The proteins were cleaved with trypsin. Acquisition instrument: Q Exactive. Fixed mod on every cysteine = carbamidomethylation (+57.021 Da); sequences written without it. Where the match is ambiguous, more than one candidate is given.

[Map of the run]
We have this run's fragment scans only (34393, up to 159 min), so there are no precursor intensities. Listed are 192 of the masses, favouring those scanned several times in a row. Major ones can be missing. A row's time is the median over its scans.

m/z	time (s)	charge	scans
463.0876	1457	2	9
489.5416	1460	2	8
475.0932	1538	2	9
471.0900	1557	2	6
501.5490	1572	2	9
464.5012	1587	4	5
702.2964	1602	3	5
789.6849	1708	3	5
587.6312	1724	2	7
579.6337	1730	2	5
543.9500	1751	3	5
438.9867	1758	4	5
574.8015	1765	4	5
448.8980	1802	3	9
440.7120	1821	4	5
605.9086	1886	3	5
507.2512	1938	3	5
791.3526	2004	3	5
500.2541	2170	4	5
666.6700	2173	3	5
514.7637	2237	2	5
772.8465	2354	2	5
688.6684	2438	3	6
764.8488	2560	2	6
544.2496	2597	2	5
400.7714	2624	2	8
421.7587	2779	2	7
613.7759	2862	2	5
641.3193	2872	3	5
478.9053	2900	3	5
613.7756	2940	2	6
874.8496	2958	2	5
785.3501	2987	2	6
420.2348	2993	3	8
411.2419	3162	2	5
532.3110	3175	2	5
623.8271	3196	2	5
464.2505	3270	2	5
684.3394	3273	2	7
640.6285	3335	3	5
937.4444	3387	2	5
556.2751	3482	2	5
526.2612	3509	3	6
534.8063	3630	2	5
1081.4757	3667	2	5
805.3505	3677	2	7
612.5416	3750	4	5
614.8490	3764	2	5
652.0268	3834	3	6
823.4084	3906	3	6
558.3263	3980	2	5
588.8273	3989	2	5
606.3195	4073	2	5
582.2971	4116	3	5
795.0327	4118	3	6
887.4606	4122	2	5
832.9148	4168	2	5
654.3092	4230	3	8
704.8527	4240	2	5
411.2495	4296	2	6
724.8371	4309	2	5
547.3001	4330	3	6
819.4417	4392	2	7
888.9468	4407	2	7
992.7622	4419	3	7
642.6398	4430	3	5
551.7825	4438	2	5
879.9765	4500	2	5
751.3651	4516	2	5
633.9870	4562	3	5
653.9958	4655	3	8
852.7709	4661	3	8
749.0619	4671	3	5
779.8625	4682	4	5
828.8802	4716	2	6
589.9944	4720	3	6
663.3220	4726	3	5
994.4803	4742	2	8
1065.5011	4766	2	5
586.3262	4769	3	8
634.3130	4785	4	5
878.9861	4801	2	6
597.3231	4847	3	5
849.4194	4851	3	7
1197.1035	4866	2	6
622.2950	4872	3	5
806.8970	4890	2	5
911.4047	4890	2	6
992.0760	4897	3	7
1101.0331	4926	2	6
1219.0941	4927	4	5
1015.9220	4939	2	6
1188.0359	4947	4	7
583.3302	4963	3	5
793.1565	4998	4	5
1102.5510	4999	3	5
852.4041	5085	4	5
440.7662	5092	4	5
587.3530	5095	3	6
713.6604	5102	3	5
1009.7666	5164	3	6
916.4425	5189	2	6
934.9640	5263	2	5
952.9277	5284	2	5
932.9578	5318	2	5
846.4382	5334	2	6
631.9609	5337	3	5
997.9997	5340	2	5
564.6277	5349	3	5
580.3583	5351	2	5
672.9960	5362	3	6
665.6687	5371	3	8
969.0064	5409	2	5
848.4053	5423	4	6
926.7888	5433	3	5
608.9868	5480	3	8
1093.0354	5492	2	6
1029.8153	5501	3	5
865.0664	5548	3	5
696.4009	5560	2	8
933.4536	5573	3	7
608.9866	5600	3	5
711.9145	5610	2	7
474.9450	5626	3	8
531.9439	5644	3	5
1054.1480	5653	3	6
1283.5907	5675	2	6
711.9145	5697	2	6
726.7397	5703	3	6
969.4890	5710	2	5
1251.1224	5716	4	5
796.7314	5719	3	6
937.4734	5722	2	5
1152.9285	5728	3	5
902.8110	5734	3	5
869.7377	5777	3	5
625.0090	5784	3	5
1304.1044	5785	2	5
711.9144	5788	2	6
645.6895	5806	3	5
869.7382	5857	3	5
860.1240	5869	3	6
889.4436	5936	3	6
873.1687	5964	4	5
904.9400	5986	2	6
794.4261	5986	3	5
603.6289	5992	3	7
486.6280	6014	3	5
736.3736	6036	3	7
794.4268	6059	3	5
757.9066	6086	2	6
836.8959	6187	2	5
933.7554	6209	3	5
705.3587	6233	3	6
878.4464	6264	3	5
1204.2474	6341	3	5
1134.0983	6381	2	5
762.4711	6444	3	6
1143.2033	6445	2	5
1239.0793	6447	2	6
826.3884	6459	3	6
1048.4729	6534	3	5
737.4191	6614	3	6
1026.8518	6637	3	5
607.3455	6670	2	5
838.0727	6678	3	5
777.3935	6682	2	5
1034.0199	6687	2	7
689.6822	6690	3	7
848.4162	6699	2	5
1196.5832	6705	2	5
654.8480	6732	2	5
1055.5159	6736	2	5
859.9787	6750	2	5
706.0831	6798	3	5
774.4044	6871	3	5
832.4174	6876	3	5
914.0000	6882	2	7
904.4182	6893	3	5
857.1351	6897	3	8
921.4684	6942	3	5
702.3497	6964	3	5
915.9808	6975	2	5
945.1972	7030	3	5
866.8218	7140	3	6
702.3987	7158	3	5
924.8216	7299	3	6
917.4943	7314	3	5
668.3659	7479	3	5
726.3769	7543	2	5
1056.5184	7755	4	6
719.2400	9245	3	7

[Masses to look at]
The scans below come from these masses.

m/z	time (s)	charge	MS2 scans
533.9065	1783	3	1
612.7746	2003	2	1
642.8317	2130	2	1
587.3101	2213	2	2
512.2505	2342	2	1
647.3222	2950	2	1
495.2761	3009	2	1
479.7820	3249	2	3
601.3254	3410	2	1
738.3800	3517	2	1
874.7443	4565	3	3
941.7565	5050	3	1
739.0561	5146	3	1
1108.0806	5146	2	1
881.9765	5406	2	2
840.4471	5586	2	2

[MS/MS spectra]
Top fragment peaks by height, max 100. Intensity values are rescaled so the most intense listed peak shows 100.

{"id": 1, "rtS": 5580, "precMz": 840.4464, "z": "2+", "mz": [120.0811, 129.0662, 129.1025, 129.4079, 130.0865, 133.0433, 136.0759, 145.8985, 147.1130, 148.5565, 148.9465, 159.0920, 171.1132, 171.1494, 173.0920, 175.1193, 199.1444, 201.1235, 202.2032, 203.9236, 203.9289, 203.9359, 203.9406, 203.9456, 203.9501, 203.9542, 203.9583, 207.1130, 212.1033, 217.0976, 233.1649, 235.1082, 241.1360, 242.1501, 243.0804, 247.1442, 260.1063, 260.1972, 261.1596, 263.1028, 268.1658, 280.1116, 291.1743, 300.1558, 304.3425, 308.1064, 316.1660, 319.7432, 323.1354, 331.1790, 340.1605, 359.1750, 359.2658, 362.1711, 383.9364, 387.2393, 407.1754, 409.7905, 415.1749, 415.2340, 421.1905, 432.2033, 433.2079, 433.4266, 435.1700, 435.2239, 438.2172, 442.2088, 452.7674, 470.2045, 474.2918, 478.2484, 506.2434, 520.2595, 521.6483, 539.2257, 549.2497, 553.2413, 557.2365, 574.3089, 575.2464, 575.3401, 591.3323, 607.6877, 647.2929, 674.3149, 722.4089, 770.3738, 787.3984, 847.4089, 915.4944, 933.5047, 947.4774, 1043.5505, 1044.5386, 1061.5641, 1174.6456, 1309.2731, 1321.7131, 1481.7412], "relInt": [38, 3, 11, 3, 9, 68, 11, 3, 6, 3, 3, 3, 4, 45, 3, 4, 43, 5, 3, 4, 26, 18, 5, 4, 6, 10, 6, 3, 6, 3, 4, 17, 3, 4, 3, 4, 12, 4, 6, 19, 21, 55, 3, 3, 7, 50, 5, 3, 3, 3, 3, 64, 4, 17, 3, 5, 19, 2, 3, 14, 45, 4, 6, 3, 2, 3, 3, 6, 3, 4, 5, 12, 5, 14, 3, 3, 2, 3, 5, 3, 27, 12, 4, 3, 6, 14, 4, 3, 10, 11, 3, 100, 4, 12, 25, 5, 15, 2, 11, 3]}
Peptide candidates:
1. VVCFLQPNFTDVLK	99%
Fragment matches: imm. F at 120.0811; y1-H2O at 129.1025; y1-NH3 at 130.0865; imm. C(cam) at 133.0433; y1 at 147.1130; a2 at 171.1494; b2 at 199.1444; y2 at 260.1972; a3 at 331.1790; int(QPN) at 340.1605; b3 at 359.1750; y3 at 359.2658; int(VCF) at 407.1754; int(CFL) at 421.1905; y4 at 474.2918; a4 at 478.2484; b4 at 506.2434; int(VCFL) at 520.2595; int(CFLQ) at 549.2497; int(PNFTD) at 575.2464; y5 at 575.3401; int(PNFTDV) at 674.3149; y6 at 722.4089; y8-H2O at 915.4944; y8 at 933.5047; y9-H2O at 1043.5505; y9-NH3 at 1044.5386; y9 at 1061.5641; y10 at 1174.6456; y11 at 1321.7131; y12 at 1481.7412

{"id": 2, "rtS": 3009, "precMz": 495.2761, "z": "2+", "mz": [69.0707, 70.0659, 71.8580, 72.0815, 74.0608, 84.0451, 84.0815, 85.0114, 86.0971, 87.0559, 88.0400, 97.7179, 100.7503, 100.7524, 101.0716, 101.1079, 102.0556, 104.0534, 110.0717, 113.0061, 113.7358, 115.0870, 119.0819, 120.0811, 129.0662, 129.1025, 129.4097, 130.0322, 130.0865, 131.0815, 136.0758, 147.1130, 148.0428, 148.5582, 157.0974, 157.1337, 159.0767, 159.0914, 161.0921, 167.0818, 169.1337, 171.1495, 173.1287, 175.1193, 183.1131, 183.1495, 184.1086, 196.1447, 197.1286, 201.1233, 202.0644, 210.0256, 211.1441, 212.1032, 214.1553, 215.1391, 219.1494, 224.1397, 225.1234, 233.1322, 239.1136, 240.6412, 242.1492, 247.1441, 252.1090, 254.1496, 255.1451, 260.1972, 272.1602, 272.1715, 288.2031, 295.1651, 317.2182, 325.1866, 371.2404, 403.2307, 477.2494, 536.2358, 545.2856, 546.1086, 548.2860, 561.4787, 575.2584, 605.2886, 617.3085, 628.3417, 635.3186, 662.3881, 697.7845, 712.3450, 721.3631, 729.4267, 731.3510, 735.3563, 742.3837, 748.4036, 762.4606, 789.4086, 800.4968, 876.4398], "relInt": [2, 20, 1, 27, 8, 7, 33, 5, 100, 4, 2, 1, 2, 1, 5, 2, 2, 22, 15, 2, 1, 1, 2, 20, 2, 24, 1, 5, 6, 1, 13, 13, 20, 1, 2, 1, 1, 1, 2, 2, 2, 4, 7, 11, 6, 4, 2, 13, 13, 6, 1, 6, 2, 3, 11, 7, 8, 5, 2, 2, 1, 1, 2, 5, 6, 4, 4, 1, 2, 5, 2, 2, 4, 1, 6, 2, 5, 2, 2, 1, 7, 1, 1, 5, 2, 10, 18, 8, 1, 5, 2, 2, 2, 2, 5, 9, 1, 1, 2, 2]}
Peptide candidates:
1. QLLSACGIK	99%
Fragment matches: imm. Q-NH3 at 84.0451; imm. K-NH3 at 84.0815; imm. L/I at 86.0971; a1 at 101.0716; imm. K at 101.1079; y1-H2O at 129.1025; y1-NH3 at 130.0865; y1 at 147.1130; a2 at 214.1553; b2-H2O at 224.1397; b2-NH3 at 225.1234; b2 at 242.1492; int(LSA-H2O) at 254.1496; y2 at 260.1972; int(LSA) at 272.1602; y3 at 317.2182; y4 at 477.2494; y5 at 548.2860; y6-H2O at 617.3085; y6 at 635.3186; b7-H2O at 712.3450; y7 at 748.4036

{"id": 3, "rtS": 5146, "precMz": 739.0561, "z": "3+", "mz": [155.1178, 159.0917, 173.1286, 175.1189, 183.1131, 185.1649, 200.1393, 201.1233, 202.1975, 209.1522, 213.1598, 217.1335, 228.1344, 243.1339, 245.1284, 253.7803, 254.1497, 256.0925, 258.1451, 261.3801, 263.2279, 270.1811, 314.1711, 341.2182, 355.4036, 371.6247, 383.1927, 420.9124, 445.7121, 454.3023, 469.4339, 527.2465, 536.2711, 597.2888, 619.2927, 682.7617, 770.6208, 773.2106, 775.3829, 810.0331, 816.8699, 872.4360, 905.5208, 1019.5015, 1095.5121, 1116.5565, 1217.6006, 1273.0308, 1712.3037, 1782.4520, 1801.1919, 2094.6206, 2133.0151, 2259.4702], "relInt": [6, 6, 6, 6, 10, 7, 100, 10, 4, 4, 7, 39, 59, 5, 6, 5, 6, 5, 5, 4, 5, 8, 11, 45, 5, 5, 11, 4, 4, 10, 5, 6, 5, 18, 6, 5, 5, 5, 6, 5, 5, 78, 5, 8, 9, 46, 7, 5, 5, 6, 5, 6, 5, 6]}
Peptide candidates:
1. NILIATGSEVTPFPGVEVDEK	90%
Fragment matches: int(VT-CO) at 173.1286; int(VT-H2O) at 183.1131; a2 at 200.1393; int(VT) at 201.1233; int(PF-CO) at 217.1335; b2 at 228.1344; int(PF) at 245.1284; int(PGV) at 254.1497; y2-H2O at 258.1451; b3 at 341.2182; int(PGVE) at 383.1927; b4 at 454.3023; int(PGVEVD) at 597.2888; y5 at 619.2927; y7 at 775.3829; y8 at 872.4360; y9 at 1019.5015; y10 at 1116.5565; y11 at 1217.6006

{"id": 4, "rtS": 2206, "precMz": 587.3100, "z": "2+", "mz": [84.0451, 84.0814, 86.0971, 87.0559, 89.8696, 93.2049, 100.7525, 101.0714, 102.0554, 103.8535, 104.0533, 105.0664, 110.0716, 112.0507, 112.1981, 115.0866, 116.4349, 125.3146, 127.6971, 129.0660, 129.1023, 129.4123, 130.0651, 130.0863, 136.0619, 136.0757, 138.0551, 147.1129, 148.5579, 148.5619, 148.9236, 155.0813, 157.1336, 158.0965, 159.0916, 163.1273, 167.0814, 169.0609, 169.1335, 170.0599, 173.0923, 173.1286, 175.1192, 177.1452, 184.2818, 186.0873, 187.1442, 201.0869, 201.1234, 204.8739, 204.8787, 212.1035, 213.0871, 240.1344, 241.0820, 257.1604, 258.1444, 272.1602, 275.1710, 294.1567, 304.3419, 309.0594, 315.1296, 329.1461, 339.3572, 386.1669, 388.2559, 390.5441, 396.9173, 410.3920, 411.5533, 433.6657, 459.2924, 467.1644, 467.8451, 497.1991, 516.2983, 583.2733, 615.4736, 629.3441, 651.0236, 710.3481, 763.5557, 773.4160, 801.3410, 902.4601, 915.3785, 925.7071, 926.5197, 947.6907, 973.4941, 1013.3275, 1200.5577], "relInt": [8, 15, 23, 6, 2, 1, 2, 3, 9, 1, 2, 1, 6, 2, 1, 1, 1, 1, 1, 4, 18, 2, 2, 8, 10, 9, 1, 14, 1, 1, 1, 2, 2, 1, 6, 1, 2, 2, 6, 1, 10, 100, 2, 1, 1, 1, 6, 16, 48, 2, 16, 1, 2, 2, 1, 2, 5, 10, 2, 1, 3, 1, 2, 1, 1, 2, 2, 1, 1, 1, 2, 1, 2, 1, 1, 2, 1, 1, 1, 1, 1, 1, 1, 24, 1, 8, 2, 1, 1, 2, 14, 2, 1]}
Peptide candidates:
1. SLAEGQEALQK	99%
Fragment matches: imm. E-H2O at 84.0451; imm. K-NH3 at 84.0814; imm. L/I at 86.0971; imm. Q at 101.0714; imm. E at 102.0554; y1-H2O at 129.1023; y1-NH3 at 130.0863; y1 at 147.1129; int(AE-CO) at 173.0923; a2 at 173.1286; int(GQ) at 186.0873; int(AE) at 201.0869; b2 at 201.1234; y2-H2O at 257.1604; y2-NH3 at 258.1444; b3 at 272.1602; y2 at 275.1710; int(EGQ) at 315.1296; int(QEA) at 329.1461; int(AEGQ) at 386.1669; y3 at 388.2559; y4 at 459.2924; y7 at 773.4160; y8 at 902.4601; y9 at 973.4941

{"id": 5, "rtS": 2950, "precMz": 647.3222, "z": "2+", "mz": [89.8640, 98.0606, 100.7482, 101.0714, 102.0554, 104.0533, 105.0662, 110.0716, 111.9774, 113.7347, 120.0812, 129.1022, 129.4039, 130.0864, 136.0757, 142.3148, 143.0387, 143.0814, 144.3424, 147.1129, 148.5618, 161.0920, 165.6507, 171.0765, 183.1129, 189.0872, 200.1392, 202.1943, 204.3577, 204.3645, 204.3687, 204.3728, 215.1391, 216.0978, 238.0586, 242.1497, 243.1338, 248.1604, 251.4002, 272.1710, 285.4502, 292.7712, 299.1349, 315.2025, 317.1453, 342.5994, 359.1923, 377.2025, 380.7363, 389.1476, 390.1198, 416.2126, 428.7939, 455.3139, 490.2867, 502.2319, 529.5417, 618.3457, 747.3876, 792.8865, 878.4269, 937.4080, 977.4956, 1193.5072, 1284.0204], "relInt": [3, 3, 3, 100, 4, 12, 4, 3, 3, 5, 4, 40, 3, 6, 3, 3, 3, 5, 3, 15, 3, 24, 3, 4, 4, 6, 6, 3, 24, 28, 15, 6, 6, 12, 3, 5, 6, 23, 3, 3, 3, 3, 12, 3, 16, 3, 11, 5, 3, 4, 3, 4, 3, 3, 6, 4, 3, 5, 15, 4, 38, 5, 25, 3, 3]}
Peptide candidates:
1. TSQVMEQLETK	99%
Fragment matches: imm. Q at 101.0714; imm. E at 102.0554; imm. M at 104.0533; y1-H2O at 129.1022; y1-NH3 at 130.0864; y1 at 147.1129; a2 at 161.0920; b2-H2O at 171.0765; b2 at 189.0872; y2 at 248.1604; b3-H2O at 299.1349; b3 at 317.1453; y3-H2O at 359.1923; y3 at 377.2025; int(MEQ) at 389.1476; b4 at 416.2126; y4 at 490.2867; int(MEQL) at 502.2319; y5 at 618.3457; y6 at 747.3876; y7 at 878.4269; y8 at 977.4956

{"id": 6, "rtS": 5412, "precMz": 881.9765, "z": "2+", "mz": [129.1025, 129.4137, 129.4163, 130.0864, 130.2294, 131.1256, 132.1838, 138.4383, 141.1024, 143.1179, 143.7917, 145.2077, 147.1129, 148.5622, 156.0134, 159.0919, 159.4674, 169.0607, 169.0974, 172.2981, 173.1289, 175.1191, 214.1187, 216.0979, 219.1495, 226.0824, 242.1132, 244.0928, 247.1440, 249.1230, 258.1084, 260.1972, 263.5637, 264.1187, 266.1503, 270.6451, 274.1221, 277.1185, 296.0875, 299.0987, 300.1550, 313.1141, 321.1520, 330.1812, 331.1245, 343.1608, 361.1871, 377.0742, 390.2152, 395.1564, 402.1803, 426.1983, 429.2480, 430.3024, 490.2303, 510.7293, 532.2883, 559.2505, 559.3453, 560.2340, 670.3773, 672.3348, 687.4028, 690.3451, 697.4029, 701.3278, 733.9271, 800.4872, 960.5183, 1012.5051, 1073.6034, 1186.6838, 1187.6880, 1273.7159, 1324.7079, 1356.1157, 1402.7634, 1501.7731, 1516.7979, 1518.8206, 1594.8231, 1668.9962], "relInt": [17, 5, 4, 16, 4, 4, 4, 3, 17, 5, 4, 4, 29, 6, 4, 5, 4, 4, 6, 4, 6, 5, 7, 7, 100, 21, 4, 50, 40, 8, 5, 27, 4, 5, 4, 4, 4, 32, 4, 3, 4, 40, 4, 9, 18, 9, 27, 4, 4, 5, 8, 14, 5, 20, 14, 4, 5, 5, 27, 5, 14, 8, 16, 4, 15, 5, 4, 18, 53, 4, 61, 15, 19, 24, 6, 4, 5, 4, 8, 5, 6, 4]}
Peptide candidates:
1. FVNESILCLQEGILK	99%
Fragment matches: y1-H2O at 129.1025; y1-NH3 at 130.0864; y1 at 147.1129; int(VN) at 214.1187; int(NE-CO) at 216.0979; a2 at 219.1495; int(NE-H2O) at 226.0824; int(NE) at 244.0928; b2 at 247.1440; int(QE) at 258.1084; y2 at 260.1972; int(LC) at 274.1221; int(EGI) at 300.1550; int(NES-H2O) at 313.1141; int(NES) at 331.1245; int(VNE) at 343.1608; b3 at 361.1871; int(CLQ) at 402.1803; y4 at 430.3024; b4 at 490.2303; b5-H2O at 559.2505; y5 at 559.3453; b5-NH3 at 560.2340; y6-NH3 at 670.3773; b6-H2O at 672.3348; y6 at 687.4028; b6 at 690.3451; y7 at 800.4872; y8 at 960.5183; y9 at 1073.6034; y10 at 1186.6838; y10 13C at 1187.6880; y11 at 1273.7159; y12 at 1402.7634; y13 at 1516.7979

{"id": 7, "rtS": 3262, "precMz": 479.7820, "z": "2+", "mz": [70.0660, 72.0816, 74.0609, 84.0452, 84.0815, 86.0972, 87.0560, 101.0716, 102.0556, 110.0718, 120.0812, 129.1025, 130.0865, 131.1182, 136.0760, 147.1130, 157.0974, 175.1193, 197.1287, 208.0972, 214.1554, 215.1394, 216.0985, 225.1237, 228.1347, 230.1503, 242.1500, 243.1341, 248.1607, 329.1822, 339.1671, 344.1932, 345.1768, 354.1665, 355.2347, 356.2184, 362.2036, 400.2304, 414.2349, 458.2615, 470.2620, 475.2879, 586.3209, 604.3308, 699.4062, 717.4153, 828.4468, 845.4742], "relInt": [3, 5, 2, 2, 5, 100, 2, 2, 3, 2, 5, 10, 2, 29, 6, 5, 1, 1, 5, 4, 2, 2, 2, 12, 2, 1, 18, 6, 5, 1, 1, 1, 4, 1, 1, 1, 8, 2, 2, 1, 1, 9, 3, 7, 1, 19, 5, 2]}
Peptide candidates:
1. LQLELNTK	99%
Fragment matches: imm. T at 74.0609; imm. E-H2O at 84.0452; imm. K-NH3 at 84.0815; imm. L/I at 86.0972; imm. N at 87.0560; imm. Q at 101.0716; imm. E at 102.0556; y1-H2O at 129.1025; y1-NH3 at 130.0865; y1 at 147.1130; a2 at 214.1554; int(LE-CO) at 215.1394; int(NT) at 216.0985; b2-NH3 at 225.1237; int(LN) at 228.1347; y2-H2O at 230.1503; b2 at 242.1500; int(LE) at 243.1341; y2 at 248.1607; int(LNT) at 329.1822; y3-H2O at 344.1932; y3-NH3 at 345.1768; b3 at 355.2347; int(LEL) at 356.2184; y3 at 362.2036; y7-H2O++ at 414.2349; y4-NH3 at 458.2615; int(LELN) at 470.2620; y4 at 475.2879; y5-H2O at 586.3209; y5 at 604.3308; y6-H2O at 699.4062; y6 at 717.4153; y7-NH3 at 828.4468; y7 at 845.4742

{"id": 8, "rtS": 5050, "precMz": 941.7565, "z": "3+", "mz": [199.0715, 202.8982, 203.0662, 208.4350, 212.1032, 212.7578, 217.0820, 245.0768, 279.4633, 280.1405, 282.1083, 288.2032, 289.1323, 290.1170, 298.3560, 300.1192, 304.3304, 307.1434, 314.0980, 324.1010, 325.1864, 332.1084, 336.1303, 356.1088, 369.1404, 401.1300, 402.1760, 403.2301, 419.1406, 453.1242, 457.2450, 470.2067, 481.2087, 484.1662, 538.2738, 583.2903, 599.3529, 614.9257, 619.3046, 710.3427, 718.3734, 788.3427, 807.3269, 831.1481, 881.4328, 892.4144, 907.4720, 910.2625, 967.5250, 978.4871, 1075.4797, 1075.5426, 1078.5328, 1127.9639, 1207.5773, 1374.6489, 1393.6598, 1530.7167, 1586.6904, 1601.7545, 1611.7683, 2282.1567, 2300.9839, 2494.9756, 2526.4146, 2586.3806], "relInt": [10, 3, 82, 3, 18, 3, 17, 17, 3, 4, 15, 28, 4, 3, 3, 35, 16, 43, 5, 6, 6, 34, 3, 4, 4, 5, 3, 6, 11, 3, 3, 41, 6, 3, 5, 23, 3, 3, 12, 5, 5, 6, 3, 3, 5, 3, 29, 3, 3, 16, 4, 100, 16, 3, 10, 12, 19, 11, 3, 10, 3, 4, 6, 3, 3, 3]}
Peptide candidates:
1. SDESSTNWMLAAHWEGNPNIIYCK	99%
Fragment matches: int(ES-H2O) at 199.0715; b2 at 203.0662; int(NP) at 212.1032; int(ES) at 217.0820; int(DE) at 245.0768; int(AAH) at 280.1405; y2-H2O at 289.1323; y2-NH3 at 290.1170; y2 at 307.1434; b3-H2O at 314.0980; int(YC) at 324.1010; int(PNI) at 325.1864; b3 at 332.1084; b4-H2O at 401.1300; int(TNW) at 402.1760; b4 at 419.1406; y3 at 470.2067; y4 at 583.2903; y7 at 907.4720; y9 at 1078.5328; y10 at 1207.5773; y11 at 1393.6598; y12 at 1530.7167; y13 at 1601.7545

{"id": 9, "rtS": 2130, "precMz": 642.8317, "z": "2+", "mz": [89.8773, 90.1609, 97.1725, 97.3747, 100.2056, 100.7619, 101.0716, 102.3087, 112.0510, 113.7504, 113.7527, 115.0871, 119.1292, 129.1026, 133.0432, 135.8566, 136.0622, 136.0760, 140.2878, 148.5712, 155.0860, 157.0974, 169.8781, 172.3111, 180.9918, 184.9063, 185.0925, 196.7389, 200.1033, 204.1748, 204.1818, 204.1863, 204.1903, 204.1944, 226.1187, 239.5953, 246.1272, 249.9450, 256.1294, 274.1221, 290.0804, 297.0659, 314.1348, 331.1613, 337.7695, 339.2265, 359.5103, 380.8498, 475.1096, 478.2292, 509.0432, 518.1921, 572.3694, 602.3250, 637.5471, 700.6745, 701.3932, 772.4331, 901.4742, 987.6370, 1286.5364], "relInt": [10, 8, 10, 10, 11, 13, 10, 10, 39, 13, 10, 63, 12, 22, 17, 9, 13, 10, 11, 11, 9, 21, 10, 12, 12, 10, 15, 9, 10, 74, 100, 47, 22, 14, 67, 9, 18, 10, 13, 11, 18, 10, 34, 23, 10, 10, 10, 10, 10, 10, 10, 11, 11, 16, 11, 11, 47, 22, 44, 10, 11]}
Peptide candidates:
1. SPAQEAVGSPVSR	99%
Fragment matches: imm. Q at 101.0716; a2 at 157.0974; b2 at 185.0925; b3 at 256.1294; y6 at 602.3250; y7 at 701.3932; y8 at 772.4331; y9 at 901.4742

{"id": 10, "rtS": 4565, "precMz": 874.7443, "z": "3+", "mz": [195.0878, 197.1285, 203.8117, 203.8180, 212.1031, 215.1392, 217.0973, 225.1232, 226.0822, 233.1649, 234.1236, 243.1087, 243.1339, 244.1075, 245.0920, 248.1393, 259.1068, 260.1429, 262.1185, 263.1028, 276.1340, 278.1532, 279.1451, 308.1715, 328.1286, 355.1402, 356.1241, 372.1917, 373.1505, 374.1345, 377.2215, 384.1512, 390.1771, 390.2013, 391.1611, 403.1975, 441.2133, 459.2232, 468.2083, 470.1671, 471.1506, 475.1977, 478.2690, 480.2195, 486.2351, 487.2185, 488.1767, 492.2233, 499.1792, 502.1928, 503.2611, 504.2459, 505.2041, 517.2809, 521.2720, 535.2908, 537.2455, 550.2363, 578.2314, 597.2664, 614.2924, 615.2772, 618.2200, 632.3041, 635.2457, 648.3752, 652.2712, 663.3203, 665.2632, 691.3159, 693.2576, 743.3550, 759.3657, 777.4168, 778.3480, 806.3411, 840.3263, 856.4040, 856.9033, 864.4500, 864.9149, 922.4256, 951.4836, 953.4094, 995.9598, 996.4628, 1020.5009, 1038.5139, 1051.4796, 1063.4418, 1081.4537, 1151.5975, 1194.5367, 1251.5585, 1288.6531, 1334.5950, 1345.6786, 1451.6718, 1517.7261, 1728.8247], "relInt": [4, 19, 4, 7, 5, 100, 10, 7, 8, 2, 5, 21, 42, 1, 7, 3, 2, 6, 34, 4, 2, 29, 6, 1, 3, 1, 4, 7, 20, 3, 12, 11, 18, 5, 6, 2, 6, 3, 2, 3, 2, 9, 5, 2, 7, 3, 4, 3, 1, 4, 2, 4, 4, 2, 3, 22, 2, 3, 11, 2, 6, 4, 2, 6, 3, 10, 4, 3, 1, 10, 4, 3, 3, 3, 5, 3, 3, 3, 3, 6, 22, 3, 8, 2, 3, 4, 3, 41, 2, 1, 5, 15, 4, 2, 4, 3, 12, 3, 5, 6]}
Peptide candidates:
1. EIFNQFDPNGDGHISSSEIGTVMK	99%
Fragment matches: int(GH) at 195.0878; int(PN) at 212.1031; a2 at 215.1392; b2-H2O at 225.1232; int(FN-CO) at 234.1236; int(NQ) at 243.1087; b2 at 243.1339; int(QF-CO) at 248.1393; y2-H2O at 260.1429; int(FN) at 262.1185; int(FD) at 263.1028; int(QF) at 276.1340; y2 at 278.1532; int(GHI) at 308.1715; b3-H2O at 372.1917; y3 at 377.2215; int(DPNG) at 384.1512; int(FNQ) at 390.1771; b3 at 390.2013; int(QFD) at 391.1611; y4 at 478.2690; b4-H2O at 486.2351; b4-NH3 at 487.2185; int(IFNQ) at 503.2611; b4 at 504.2459; int(NQFD) at 505.2041; y5-H2O at 517.2809; y5 at 535.2908; int(FNQF) at 537.2455; int(PNGDGH) at 578.2314; b5-H2O at 614.2924; b5-NH3 at 615.2772; b5 at 632.3041; y6 at 648.3752; y15++ at 759.3657; y7 at 777.4168; y17-NH3++ at 856.4040; y17-NH3++ 13C at 856.9033; y8 at 864.4500; y17++ at 864.9149; y18++ at 922.4256; y9 at 951.4836; y19++ at 995.9598; y19++ 13C at 996.4628; y10-H2O at 1020.5009; y10 at 1038.5139; y20-NH3++ at 1051.4796; y11 at 1151.5975; y12 at 1288.6531; y13 at 1345.6786; y15 at 1517.7261; y17 at 1728.8247

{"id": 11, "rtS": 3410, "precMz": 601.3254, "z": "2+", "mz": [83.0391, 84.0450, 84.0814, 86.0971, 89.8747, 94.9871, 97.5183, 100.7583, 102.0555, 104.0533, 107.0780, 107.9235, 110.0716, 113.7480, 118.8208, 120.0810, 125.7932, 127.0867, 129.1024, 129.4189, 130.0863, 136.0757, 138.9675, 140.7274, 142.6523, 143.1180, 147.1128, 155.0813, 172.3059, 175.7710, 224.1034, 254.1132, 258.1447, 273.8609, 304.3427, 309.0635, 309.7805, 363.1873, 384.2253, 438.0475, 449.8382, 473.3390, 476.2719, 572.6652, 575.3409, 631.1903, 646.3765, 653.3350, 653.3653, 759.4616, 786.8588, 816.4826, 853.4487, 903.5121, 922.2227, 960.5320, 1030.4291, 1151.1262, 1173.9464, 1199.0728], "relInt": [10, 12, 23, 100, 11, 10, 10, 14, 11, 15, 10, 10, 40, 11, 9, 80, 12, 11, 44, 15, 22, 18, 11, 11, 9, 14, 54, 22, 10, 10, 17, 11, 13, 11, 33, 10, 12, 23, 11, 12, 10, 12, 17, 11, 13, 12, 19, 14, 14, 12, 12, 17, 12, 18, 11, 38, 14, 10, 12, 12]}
Peptide candidates:
1. SGPGSGLAVLSEK	99%
Fragment matches: imm. E-H2O at 84.0450; imm. K-NH3 at 84.0814; imm. L/I at 86.0971; imm. E at 102.0555; y1-H2O at 129.1024; y1-NH3 at 130.0863; y1 at 147.1128; b3-H2O at 224.1034; y2-H2O at 258.1447; y3 at 363.1873; y4 at 476.2719; y5 at 575.3409; y6 at 646.3765; y7 at 759.4616; y8 at 816.4826; y9 at 903.5121; y10 at 960.5320

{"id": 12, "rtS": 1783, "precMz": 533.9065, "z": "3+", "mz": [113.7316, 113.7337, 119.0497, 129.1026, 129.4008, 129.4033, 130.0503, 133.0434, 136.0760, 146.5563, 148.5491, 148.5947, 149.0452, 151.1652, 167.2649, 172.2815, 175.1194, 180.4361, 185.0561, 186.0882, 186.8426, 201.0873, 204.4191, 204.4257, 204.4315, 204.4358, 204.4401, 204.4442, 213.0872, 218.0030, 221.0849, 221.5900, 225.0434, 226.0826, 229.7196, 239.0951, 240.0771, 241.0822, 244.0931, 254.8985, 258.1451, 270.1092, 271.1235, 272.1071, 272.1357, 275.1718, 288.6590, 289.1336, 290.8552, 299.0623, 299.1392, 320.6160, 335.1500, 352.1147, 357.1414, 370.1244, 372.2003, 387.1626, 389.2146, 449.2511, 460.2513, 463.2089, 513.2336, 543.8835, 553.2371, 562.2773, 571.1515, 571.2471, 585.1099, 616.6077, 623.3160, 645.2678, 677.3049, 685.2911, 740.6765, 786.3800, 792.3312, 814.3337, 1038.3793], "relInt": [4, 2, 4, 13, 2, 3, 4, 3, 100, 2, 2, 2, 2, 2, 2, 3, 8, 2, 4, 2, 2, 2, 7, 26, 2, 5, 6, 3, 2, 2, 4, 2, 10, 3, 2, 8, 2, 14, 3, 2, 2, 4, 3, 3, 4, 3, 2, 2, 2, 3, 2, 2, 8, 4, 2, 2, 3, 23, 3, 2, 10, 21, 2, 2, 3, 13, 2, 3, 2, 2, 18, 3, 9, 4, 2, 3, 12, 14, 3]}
Peptide candidates:
1. RDDPSNEYYANQK	99%
Fragment matches: y1-H2O at 129.1026; imm. Y at 136.0760; y2-NH3 at 258.1451; b2 at 272.1357; y2 at 275.1718; b3 at 387.1626; y3 at 389.2146; y4 at 460.2513; b5-H2O at 553.2371; b5 at 571.2471; y5 at 623.3160; b6 at 685.2911; y6 at 786.3800; b7 at 814.3337

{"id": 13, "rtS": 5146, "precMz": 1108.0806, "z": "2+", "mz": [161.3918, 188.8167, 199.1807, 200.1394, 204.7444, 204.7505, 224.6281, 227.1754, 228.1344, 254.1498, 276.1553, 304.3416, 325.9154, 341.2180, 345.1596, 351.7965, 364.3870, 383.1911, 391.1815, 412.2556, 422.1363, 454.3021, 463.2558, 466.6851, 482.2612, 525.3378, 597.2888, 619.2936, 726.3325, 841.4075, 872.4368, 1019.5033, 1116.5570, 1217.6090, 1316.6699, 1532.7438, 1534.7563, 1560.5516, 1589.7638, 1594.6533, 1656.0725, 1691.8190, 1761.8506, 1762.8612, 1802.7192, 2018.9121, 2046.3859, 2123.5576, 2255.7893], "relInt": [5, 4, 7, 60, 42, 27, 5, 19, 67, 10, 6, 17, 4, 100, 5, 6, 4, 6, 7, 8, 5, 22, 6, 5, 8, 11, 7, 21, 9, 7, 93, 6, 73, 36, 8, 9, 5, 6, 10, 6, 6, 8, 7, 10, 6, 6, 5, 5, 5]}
Same neutral mass as scan 3, at another charge and at about the same time. Recurring here: that scan's b2, b3, b4, y5, y8, y9, y10 and y11.
Peptide candidates:
1. NILIATGSEVTPFPGVEVDEK	99%
Fragment matches: int(IL-CO) at 199.1807; a2 at 200.1394; int(IL) at 227.1754; b2 at 228.1344; int(PGV) at 254.1498; y2 at 276.1553; b3 at 341.2180; int(PGVE) at 383.1911; y3 at 391.1815; b4 at 454.3021; int(PGVEV) at 482.2612; b5 at 525.3378; int(PGVEVD) at 597.2888; y5 at 619.2936; y8 at 872.4368; y9 at 1019.5033; y10 at 1116.5570; y11 at 1217.6090; y12 at 1316.6699; y14 at 1532.7438; y15 at 1589.7638; y17 at 1761.8506; y17 13C at 1762.8612

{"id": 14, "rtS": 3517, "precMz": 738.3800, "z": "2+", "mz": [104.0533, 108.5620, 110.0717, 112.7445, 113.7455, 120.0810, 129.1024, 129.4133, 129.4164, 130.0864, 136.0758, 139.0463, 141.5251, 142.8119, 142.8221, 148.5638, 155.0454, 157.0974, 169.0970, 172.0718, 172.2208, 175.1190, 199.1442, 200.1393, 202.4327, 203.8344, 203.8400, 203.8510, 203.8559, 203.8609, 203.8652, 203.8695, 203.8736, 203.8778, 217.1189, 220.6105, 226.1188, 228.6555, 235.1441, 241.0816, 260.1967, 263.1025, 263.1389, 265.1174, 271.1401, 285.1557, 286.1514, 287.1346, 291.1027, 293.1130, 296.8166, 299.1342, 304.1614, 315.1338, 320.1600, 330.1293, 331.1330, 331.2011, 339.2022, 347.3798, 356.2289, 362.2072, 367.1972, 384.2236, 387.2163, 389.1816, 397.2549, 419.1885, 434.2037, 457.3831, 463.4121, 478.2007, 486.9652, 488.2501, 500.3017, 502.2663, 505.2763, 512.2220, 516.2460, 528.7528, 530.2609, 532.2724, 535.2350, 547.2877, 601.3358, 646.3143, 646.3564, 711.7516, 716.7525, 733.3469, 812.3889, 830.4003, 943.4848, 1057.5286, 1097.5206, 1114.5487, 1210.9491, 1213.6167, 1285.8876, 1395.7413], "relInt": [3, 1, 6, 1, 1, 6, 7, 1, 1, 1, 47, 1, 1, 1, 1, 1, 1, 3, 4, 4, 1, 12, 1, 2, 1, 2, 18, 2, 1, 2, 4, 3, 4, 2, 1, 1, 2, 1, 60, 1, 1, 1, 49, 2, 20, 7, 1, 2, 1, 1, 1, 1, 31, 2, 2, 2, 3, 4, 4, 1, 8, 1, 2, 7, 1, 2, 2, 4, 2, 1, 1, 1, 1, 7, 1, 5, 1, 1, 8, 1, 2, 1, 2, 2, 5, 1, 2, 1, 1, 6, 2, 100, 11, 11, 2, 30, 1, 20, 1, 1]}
Peptide candidates:
1. VYVGNLPSNIDER	99%
Fragment matches: int(VG-CO) at 129.1024; imm. Y at 136.0758; int(VG) at 157.0974; int(GN) at 172.0718; y1 at 175.1190; a2 at 235.1441; b2 at 263.1389; int(VGN) at 271.1401; int(GNL) at 285.1557; y2-H2O at 286.1514; y2-NH3 at 287.1346; int(PSN) at 299.1342; y2 at 304.1614; int(YVG) at 320.1600; b3 at 362.2072; int(VGNL) at 384.2236; y3 at 419.1885; int(YVGN) at 434.2037; b5-NH3 at 516.2460; y4 at 532.2724; y5 at 646.3143; b6 at 646.3564; y6 at 733.3469; y7-H2O at 812.3889; y7 at 830.4003; y8 at 943.4848; y9 at 1057.5286; y10-NH3 at 1097.5206; y10 at 1114.5487; y11 at 1213.6167

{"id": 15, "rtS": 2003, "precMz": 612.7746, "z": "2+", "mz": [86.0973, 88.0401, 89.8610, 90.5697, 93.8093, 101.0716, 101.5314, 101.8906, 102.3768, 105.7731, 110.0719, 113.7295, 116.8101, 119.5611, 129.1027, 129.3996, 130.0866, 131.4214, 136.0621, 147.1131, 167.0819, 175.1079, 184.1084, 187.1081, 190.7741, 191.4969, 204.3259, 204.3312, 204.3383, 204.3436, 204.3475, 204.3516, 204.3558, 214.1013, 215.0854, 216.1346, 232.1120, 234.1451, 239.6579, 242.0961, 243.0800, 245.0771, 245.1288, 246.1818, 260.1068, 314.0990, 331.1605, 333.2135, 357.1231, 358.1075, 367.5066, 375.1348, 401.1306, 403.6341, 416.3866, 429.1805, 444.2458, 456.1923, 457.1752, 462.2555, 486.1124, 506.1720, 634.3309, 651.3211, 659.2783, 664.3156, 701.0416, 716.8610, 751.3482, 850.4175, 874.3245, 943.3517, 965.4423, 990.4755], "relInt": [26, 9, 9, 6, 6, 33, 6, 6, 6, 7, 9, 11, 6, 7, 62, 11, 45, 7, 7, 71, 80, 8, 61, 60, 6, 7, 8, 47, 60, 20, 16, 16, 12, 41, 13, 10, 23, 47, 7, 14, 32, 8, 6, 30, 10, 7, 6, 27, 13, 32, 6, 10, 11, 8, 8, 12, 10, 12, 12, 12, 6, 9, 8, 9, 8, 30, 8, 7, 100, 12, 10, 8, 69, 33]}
Peptide candidates:
1. QMDVSSDESVK	99%
Fragment matches: imm. D at 88.0401; a1 at 101.0716; y1-H2O at 129.1027; y1-NH3 at 130.0866; y1 at 147.1131; int(VS) at 187.1081; a2 at 232.1120; b2-H2O at 242.0961; b2-NH3 at 243.0800; int(DE) at 245.0771; y2 at 246.1818; b2 at 260.1068; y3 at 333.2135; b3-H2O at 357.1231; b3-NH3 at 358.1075; b3 at 375.1348; y4-H2O at 444.2458; b4-H2O at 456.1923; b4-NH3 at 457.1752; y4 at 462.2555; y6 at 664.3156; y7 at 751.3482; y8 at 850.4175; b8-H2O at 874.3245; y9 at 965.4423

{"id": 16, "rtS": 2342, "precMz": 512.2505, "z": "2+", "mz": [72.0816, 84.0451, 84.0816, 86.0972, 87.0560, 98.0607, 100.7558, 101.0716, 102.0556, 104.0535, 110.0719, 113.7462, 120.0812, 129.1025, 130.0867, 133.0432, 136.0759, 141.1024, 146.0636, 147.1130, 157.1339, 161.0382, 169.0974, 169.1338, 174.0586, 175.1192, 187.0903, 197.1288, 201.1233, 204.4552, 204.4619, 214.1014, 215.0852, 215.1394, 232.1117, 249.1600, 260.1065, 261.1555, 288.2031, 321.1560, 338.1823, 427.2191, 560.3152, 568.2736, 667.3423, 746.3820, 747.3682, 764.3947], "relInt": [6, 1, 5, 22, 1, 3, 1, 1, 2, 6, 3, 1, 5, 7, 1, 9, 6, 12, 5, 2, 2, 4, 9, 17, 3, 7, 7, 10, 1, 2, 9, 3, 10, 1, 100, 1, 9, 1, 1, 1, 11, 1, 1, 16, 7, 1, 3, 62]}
Peptide candidates:
1. CVPVTEYR	99%
Fragment matches: imm. V at 72.0816; imm. E-H2O at 84.0451; imm. E at 102.0556; a1 at 133.0432; imm. Y at 136.0759; int(VP-CO) at 169.1338; y1 at 175.1192; int(VP) at 197.1288; int(VT) at 201.1233; a2 at 232.1117; b2 at 260.1065; y2-NH3 at 321.1560; y2 at 338.1823; int(PVTE) at 427.2191; y4 at 568.2736; y5 at 667.3423; y6-H2O at 746.3820; y6-NH3 at 747.3682; y6 at 764.3947

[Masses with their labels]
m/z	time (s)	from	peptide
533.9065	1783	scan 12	RDDPSNEYYANQK
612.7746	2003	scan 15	QMDVSSDESVK
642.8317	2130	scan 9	SPAQEAVGSPVSR
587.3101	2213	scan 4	SLAEGQEALQK
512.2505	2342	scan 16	CVPVTEYR
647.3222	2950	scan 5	TSQVMEQLETK
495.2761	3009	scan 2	QLLSACGIK
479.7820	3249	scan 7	LQLELNTK
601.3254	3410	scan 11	SGPGSGLAVLSEK
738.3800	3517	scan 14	VYVGNLPSNIDER
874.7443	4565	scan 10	EIFNQFDPNGDGHISSSEIGTVMK
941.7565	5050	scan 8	SDESSTNWMLAAHWEGNPNIIYCK
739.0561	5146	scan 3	NILIATGSEVTPFPGVEVDEK
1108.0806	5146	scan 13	NILIATGSEVTPFPGVEVDEK
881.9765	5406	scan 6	FVNESILCLQEGILK
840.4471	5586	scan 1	VVCFLQPNFTDVLK